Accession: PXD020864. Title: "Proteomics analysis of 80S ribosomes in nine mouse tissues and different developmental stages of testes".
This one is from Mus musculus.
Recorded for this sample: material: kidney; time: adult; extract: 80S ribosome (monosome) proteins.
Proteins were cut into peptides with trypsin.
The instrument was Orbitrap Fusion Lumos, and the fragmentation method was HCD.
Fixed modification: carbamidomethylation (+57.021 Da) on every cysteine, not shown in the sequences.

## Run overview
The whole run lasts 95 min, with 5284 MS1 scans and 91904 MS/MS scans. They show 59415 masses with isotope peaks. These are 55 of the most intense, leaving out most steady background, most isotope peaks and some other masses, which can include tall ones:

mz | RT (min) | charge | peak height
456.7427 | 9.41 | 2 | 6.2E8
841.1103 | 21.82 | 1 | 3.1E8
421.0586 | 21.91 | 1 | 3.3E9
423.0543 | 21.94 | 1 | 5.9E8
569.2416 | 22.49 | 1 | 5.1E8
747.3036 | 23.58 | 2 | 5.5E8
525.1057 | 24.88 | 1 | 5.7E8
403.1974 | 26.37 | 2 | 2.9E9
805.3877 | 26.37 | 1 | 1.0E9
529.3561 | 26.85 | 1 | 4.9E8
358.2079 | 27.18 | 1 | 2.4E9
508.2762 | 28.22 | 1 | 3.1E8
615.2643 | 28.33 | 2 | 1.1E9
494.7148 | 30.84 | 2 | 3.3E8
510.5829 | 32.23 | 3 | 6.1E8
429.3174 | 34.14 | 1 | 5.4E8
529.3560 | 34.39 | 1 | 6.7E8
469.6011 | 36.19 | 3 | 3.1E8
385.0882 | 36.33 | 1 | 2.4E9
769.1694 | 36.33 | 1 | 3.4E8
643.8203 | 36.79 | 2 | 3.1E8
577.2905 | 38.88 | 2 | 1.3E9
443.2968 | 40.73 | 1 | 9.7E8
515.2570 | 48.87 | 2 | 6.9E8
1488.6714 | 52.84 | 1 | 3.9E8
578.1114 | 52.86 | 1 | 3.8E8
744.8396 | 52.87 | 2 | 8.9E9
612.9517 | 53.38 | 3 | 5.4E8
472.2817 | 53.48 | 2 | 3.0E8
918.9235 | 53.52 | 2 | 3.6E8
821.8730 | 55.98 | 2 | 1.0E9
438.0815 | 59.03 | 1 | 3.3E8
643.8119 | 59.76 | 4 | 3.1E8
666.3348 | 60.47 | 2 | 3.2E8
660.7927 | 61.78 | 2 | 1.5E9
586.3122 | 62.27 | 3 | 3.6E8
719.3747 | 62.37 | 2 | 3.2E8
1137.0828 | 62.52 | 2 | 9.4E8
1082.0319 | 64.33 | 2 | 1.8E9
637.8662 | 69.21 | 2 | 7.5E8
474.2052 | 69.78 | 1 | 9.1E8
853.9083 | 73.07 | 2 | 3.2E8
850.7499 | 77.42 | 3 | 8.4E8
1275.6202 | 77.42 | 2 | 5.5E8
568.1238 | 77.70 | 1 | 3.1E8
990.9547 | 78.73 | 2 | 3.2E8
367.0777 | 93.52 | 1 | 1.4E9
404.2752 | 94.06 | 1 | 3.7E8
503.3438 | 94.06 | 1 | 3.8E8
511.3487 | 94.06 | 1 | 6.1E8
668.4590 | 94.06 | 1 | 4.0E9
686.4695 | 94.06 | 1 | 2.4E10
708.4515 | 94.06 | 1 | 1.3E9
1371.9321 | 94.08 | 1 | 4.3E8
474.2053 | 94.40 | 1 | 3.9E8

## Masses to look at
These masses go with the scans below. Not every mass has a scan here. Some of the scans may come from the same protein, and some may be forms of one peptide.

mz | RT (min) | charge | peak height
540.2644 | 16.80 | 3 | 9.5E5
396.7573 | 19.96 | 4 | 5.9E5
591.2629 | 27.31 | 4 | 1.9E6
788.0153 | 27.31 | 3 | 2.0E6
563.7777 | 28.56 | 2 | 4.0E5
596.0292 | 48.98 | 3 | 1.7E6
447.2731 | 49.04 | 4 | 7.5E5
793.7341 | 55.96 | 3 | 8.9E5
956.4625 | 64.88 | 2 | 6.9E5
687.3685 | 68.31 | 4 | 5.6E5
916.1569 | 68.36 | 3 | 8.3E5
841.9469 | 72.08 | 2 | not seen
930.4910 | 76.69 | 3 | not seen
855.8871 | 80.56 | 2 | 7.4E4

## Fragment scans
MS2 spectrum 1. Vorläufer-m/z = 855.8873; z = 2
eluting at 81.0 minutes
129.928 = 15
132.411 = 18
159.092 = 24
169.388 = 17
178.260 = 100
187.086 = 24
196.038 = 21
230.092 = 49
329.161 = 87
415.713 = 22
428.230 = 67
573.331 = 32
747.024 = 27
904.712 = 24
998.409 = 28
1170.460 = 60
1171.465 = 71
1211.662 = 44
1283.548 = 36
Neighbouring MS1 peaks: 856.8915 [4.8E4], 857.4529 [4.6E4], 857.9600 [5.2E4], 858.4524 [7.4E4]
Ions assigned: 159.09 is immonium W; 230.09 is b1; 329.16 is b2; 428.23 is b3; 998.41 is y9; 1170.46 is y11; 1171.47 is y11 13C; 1283.55 is y12
Candidate peptides:
  [Carbamyl]-WVVIGDENYGEGSSR [40%]
  another sequence or form [60%]
Source protein: Aconitate hydratase, mitochondrial (Aco2, Q99KI0), if the peptide is right

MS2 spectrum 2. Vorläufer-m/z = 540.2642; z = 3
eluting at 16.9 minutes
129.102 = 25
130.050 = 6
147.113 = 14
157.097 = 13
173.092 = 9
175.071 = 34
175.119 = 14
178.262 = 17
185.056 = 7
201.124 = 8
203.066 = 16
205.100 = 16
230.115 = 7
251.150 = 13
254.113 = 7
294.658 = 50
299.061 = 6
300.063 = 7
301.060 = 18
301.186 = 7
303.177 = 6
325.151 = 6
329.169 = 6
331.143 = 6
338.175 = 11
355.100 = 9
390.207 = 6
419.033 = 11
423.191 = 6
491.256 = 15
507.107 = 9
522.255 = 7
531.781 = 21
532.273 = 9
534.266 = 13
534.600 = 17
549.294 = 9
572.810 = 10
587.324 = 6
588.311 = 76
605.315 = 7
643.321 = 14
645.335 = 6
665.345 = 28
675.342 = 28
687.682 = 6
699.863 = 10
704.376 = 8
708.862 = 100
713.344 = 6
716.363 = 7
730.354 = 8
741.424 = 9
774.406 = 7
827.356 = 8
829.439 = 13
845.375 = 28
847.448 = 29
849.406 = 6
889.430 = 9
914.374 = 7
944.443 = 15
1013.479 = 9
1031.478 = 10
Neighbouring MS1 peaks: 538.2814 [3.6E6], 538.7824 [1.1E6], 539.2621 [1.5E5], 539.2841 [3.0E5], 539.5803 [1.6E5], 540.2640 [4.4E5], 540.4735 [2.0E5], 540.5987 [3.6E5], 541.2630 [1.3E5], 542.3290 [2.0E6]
Ions assigned: 175.07 is a2; 175.12 is y1; 185.06 is b2-H2O; 203.07 is b2; 294.66 is y5++; 303.18 is y2; 329.17 is y6-H2O++; 338.18 is y6++; 390.21 is y3; 423.19 is b8++; 491.26 is y4; 534.27 is prec-H2O+++; 534.60 is prec-H2O+++ 13C; 572.81 is y10++; 588.31 is y5; 665.35 is y12++; 675.34 is y6; 699.86 is y13-H2O++; 708.86 is y13++; 730.35 is b7; 774.41 is y7; 827.36 is b8-H2O; 845.38 is b8; 889.43 is y8; 944.44 is b9; 1031.48 is b10
Candidate peptides:
  DSSGQRVDVSPTSQR [99%]
Source protein: Aconitate hydratase, mitochondrial (Aco2, Q99KI0)

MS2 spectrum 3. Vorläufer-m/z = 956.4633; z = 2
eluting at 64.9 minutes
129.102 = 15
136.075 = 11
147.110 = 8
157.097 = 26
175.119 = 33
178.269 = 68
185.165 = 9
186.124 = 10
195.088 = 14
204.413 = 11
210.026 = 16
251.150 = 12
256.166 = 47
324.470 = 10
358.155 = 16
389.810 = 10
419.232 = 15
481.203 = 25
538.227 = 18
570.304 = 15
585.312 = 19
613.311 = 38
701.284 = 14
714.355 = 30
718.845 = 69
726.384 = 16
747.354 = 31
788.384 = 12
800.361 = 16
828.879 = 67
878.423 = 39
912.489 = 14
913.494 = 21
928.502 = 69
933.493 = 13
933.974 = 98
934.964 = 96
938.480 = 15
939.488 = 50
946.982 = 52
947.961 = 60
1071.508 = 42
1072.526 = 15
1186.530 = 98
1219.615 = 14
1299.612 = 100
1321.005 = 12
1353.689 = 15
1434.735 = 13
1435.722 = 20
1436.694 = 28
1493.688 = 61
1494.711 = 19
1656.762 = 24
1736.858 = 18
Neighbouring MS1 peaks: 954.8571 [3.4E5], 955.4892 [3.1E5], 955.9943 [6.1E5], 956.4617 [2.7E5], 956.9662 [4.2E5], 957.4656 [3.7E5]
Ions assigned: 129.10 is a1; 136.08 is immonium Y; 157.10 is b1; 175.12 is y1; 195.09 is internal-GH; 251.15 is internal-HL; 256.17 is b2; 419.23 is b3; 481.20 is internal-HLDD; 585.31 is a5; 613.31 is b5; 718.85 is y12++; 726.38 is b6; 747.35 is y13++; 788.38 is y6; 828.88 is y14++; 878.42 is y15++; 938.48 is y8-H2O; 947.96 is prec-NH3++; 1071.51 is y9; 1186.53 is y10; 1299.61 is y11; 1436.69 is y12; 1493.69 is y13; 1656.76 is y14
Candidate peptides:
  [Carbamyl]-IVYGHLDDPANQEIER [90%]
Source protein: Aconitate hydratase, mitochondrial (Aco2, Q99KI0)

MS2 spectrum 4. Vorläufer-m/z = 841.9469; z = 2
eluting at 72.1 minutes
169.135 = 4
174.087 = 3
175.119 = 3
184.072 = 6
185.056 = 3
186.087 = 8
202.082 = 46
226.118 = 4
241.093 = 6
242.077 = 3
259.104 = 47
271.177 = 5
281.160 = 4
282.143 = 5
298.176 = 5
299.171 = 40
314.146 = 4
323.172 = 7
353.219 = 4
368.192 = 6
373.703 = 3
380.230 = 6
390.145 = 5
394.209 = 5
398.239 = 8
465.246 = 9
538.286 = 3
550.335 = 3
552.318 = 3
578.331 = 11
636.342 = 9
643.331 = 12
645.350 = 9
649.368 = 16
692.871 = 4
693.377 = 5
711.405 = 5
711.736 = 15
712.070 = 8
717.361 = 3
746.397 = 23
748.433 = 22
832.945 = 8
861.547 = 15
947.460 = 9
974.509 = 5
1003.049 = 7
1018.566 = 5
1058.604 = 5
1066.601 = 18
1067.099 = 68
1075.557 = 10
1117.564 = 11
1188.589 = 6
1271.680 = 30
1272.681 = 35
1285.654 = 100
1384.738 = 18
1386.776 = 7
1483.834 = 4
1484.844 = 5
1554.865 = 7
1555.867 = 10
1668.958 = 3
Ions assigned: 175.12 is y1; 186.09 is b2; 226.12 is internal-PAG; 271.18 is a3; 281.16 is b3-H2O; 282.14 is b3-NH3; 299.17 is b3; 380.23 is b4-H2O; 398.24 is b4; 643.33 is y11++; 692.87 is y12++; 693.38 is y12++ 13C; 717.36 is y5; 832.95 is prec-H2O++; 947.46 is y7; 1117.56 is y9; 1285.65 is y11
Candidate peptides:
  QGIVPAGLTENELWR [99%]
Source protein: Sideroflexin-1 (Sfxn1, Q99JR1)
Likely interfering peptide: NSGMPPGAAAIAVLPVTLDTPMNRK, charge 3, m/z 841.11; its peaks: 202.08 is b2; 259.10 is b3; 390.15 is b4; 645.35 is y5; 746.40 is y6; 974.51 is y8; 1075.56 is y9; 1271.68 is y11; 1483.83 is y13; 1554.87 is y14

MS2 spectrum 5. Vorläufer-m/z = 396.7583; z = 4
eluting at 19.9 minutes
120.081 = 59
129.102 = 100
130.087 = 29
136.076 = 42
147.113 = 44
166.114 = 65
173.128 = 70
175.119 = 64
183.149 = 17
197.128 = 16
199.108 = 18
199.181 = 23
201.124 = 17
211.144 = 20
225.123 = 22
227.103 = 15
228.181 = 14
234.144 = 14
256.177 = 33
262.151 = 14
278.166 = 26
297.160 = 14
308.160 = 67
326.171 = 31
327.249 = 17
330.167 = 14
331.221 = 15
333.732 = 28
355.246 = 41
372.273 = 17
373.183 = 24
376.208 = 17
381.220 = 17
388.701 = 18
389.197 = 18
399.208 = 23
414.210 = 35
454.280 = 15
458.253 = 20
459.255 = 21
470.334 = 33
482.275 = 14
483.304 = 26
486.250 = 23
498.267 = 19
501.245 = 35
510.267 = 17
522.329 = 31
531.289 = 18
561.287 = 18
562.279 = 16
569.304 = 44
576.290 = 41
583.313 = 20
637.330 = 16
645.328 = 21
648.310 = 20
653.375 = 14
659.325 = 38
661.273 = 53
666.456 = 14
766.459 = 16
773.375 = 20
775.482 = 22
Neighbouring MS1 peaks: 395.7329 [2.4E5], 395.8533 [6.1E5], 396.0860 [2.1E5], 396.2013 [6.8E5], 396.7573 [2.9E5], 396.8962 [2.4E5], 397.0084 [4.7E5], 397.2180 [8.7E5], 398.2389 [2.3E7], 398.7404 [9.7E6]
Ions assigned: 120.08 is b2-NH3++; 129.10 is y1-H2O; 130.09 is y1-NH3; 147.11 is y1; 228.18 is a2; 256.18 is b2; 327.25 is a3; 355.25 is b3; 470.33 is y4; 483.30 is b4; 522.33 is b9++; 775.48 is y7
Candidate peptides:
  RVVQVVKPHAPLIK [99%]
Source protein: Alpha-ketoglutarate dehydrogenase component 4 (Kgd4, Q9CQX8)

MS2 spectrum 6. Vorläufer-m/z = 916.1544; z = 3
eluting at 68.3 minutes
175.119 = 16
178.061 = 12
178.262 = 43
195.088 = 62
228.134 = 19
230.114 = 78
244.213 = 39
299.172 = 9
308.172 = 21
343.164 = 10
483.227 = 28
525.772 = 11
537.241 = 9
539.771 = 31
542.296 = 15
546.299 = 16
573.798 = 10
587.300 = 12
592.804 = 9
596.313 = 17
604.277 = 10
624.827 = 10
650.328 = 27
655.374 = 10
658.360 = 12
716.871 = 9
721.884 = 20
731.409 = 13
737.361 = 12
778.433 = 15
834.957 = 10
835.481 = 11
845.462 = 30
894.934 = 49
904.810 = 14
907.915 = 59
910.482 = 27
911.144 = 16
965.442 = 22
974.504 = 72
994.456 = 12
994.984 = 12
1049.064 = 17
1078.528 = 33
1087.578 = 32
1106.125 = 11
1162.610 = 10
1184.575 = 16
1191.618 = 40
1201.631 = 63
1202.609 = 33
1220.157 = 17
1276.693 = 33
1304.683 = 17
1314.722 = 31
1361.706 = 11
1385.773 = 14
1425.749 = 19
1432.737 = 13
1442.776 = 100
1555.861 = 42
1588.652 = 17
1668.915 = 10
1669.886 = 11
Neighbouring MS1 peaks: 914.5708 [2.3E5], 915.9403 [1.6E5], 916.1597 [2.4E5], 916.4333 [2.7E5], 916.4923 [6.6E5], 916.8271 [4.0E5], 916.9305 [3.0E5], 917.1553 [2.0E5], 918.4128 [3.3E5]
Ions assigned: 175.12 is y1; 195.09 is b2; 228.13 is internal-NI; 299.17 is internal-AIN; 308.17 is b3; 343.16 is internal-LDN; 483.23 is b9++; 537.24 is b5; 539.77 is b10++; 546.30 is y5; 587.30 is b11-H2O++; 592.80 is y11-NH3++; 596.31 is b11++; 650.33 is b6; 716.87 is b14++; 721.88 is y14++; 731.41 is y7; 737.36 is b7; 778.43 is y15++; 834.96 is y16++; 845.46 is y8; 910.48 is prec-NH3+++; 965.44 is b9; 974.50 is y9; 1049.06 is y20++; 1078.53 is b10; 1087.58 is y10; 1191.62 is b11; 1201.63 is y11; 1220.16 is y23++; 1276.69 is y24++; 1304.68 is b12; 1314.72 is y12; 1361.71 is b13; 1385.77 is y13; 1425.75 is y14-NH3; 1432.74 is b14; 1442.78 is y14; 1555.86 is y15; 1668.92 is y16
Candidate peptides:
  GHLDNISNNLLIGAINIENGKANSVR [99%]
Source protein: Aconitate hydratase, mitochondrial (Aco2, Q99KI0)

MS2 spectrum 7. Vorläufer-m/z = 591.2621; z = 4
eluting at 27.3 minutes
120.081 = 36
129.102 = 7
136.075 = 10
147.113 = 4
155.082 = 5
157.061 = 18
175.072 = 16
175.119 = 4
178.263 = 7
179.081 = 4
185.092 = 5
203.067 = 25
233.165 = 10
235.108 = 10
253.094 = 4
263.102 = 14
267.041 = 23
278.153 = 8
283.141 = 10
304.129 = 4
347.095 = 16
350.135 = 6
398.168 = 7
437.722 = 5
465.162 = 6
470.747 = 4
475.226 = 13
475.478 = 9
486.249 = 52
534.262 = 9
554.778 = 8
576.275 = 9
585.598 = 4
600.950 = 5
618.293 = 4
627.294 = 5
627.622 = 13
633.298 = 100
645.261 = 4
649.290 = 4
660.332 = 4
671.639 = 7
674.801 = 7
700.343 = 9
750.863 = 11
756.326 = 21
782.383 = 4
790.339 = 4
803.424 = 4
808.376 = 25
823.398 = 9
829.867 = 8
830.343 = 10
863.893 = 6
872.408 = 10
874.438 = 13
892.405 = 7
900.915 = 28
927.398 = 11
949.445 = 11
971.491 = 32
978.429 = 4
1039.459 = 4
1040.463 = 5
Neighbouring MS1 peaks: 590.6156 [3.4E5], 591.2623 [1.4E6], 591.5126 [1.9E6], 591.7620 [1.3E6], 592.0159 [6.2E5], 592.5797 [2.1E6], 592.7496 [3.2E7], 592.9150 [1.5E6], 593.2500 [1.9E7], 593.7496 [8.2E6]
Ions assigned: 120.08 is immonium F; 136.08 is immonium Y; 155.08 is internal-PG; 175.07 is a2; 175.12 is y1; 203.07 is b2; 235.11 is internal-DF-CO; 263.10 is internal-DF; 283.14 is internal-PGQ; 350.14 is b3; 398.17 is internal-DPGQ; 437.72 is y8++; 465.16 is b4; 486.25 is y9++; 534.26 is y5; 554.78 is y10++; 600.95 is y16+++; 633.30 is y17+++; 649.29 is y6; 671.64 is y18+++; 700.34 is y12++; 750.86 is y13++; 808.38 is y14++; 863.89 is y15-NH3++; 872.41 is y15++; 874.44 is y8; 892.41 is y16-NH3++; 900.92 is y16++; 949.45 is y17++; 971.49 is y9
Candidate peptides:
  SDFDPGQDTYQHPPKDSSGQR [99%]
Source protein: Aconitate hydratase, mitochondrial (Aco2, Q99KI0)

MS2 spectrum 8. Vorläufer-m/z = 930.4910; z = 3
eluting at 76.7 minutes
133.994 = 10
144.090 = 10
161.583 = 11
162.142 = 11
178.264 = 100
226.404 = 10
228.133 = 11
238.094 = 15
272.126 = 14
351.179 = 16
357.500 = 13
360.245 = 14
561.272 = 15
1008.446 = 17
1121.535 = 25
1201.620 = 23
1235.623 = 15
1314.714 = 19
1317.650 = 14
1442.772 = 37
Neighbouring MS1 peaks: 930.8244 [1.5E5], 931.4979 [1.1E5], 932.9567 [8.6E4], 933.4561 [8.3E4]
Ions assigned: 228.13 is internal-NI; 238.09 is b2; 351.18 is b3; 561.27 is b10++; 1008.45 is b9; 1121.54 is b10; 1201.62 is y11; 1314.71 is y12; 1442.77 is y14
Candidate peptides:
  [Carbamyl]-GHLDNISNNLLIGAINIENGKANSVR [40%]
  another sequence or form [60%]
Source protein: Aconitate hydratase, mitochondrial (Aco2, Q99KI0), if the peptide is right

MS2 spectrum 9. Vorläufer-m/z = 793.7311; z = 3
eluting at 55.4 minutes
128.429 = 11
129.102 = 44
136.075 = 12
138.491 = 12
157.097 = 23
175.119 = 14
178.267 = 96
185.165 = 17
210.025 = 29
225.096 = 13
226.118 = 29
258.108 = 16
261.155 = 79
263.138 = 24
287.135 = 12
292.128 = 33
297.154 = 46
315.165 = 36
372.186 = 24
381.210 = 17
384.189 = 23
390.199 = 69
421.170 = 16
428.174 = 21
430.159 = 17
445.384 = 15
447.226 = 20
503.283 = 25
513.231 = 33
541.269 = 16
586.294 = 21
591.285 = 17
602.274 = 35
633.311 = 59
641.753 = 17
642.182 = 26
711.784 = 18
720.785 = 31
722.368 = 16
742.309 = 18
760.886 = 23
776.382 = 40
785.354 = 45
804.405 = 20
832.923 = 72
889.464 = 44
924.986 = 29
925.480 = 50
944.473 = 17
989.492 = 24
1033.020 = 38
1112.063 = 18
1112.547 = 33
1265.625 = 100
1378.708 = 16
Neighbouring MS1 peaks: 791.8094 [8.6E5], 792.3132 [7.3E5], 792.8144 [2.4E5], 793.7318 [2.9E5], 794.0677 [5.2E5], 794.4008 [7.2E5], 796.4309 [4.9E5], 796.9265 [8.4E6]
Ions assigned: 129.10 is a1; 157.10 is b1; 225.10 is internal-SH; 226.12 is b2-H2O; 287.14 is internal-GSAA; 297.15 is b3-H2O; 315.17 is b3; 384.19 is b4-H2O; 513.23 is b5-H2O; 541.27 is y10++; 586.29 is y5; 602.27 is b6; 633.31 is y12++; 760.89 is y15++; 804.41 is y16++; 832.92 is y17++; 889.46 is y18++; 924.99 is y19++; 925.48 is y19++ 13C; 944.47 is y9; 989.49 is y20++; 1033.02 is y21++; 1112.06 is y23++; 1265.63 is y12; 1378.71 is y13
Candidate peptides:
  [Carbamyl]-LSASEALGSAALPSHSSAISQHSK [90%]
Source protein: Alpha-ketoglutarate dehydrogenase component 4 (Kgd4, Q9CQX8)

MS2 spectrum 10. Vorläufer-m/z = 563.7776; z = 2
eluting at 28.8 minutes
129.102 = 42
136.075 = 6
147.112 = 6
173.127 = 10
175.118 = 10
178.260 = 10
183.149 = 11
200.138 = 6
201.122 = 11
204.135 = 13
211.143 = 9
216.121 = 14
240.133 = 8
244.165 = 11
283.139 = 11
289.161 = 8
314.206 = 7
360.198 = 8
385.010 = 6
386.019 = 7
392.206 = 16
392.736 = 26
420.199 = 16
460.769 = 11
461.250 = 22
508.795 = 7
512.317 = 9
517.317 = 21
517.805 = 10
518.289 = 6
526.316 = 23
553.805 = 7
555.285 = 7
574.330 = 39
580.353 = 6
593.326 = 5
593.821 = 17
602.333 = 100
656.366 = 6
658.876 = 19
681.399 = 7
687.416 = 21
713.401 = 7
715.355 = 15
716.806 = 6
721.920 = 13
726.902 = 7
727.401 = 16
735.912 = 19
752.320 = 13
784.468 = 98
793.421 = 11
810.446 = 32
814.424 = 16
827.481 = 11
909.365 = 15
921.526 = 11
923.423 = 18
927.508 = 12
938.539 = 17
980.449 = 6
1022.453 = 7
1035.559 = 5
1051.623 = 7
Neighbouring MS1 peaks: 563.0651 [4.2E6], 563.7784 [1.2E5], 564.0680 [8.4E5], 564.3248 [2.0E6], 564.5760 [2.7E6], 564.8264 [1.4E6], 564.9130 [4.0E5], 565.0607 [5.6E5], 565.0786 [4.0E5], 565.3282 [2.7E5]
Ions assigned: 129.10 is y1-H2O; 147.11 is y1; 204.14 is y2; 923.42 is b7; 980.45 is b8
Candidate peptides:
  FDRFIEDGK [90%]
Source protein: Cytochrome P450 7B1 (Cyp7b1, Q60991)
Likely interfering peptide: QVRPVTEKLPANHPLLTGQR, charge 4, m/z 564.32; its peaks: 175.12 is y1; 360.20 is y3; 461.25 is y4; 574.33 is y5; 580.35 is b5; 681.40 is b6; 687.42 is y6; 784.47 is y7; 810.45 is b7; 921.53 is y8; 938.54 is b8; 1051.62 is b9

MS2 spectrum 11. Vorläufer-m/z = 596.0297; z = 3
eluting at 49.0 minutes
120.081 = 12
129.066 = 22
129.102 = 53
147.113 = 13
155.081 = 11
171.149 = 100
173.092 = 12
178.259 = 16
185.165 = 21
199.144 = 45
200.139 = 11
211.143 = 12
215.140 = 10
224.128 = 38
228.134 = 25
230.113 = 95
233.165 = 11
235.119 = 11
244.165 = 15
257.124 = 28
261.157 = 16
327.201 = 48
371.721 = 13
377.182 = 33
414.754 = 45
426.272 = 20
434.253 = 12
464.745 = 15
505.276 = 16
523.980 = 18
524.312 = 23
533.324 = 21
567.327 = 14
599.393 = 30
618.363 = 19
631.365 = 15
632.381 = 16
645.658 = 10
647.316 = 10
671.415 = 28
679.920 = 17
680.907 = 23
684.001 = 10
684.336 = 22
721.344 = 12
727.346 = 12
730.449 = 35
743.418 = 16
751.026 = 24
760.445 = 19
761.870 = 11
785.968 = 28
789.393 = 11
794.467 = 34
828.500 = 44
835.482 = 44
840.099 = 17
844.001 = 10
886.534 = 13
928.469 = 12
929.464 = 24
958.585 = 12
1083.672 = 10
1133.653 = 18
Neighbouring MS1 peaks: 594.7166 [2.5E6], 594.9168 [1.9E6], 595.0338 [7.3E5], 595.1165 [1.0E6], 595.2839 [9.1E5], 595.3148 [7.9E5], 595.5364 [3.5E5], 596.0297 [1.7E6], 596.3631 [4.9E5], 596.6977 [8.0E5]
Ions assigned: 120.08 is immonium F; 171.15 is a2; 199.14 is b2; 200.14 is internal-VQ-CO; 211.14 is internal-PL; 228.13 is internal-VQ; 230.11 is y2; 235.12 is internal-PH; 327.20 is b3; 377.18 is y3; 414.75 is y7++; 426.27 is b4; 434.25 is internal-KPHA; 505.28 is y4; 567.33 is y10++; 599.39 is internal-PLIKF; 618.36 is y5; 631.37 is y11++; 680.91 is y12++; 730.45 is y13++; 785.97 is y14-NH3++; 794.47 is y14++; 828.50 is y7; 835.48 is y15-NH3++; 844.00 is y15++; 958.59 is b9; 1133.65 is y10
Candidate peptides:
  VVQVVKPHAPLIKFPN [99%]
Source protein: Alpha-ketoglutarate dehydrogenase component 4 (Kgd4, Q9CQX8)

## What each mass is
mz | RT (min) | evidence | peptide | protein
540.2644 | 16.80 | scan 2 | DSSGQRVDVSPTSQR | Aco2
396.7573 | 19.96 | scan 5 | RVVQVVKPHAPLIK | Kgd4
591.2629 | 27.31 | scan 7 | SDFDPGQDTYQHPPKDSSGQR | Aco2
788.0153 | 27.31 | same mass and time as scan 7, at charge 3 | SDFDPGQDTYQHPPKDSSGQR | Aco2
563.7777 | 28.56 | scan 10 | FDRFIEDGK | Cyp7b1
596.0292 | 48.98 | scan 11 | VVQVVKPHAPLIKFPN | Kgd4
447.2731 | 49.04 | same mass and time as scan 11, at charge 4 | VVQVVKPHAPLIKFPN | Kgd4
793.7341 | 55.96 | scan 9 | [Carbamyl]-LSASEALGSAALPSHSSAISQHSK | Kgd4
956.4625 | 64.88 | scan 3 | [Carbamyl]-IVYGHLDDPANQEIER | Aco2
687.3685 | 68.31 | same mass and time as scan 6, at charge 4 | GHLDNISNNLLIGAINIENGKANSVR | Aco2
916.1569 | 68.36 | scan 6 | GHLDNISNNLLIGAINIENGKANSVR | Aco2
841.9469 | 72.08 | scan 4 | QGIVPAGLTENELWR | Sfxn1
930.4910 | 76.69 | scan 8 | [Carbamyl]-GHLDNISNNLLIGAINIENGKANSVR (only a guess) | Aco2, if the peptide is right
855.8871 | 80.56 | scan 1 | [Carbamyl]-WVVIGDENYGEGSSR (only a guess) | Aco2, if the peptide is right

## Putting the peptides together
- Scans 2, 3, 6 and 7: 4 peptides of Aconitate hydratase, mitochondrial (Aco2, Q99KI0). These scans cover residues 69-84, 535-564 and 608-633 of its 780 residues. Scans 1 and 8 may belong here too.
- Scans 5, 9 and 11: 3 peptides of Alpha-ketoglutarate dehydrogenase component 4 (Kgd4, Q9CQX8). These scans cover residues 10-26 and 33-56 of its 102 residues.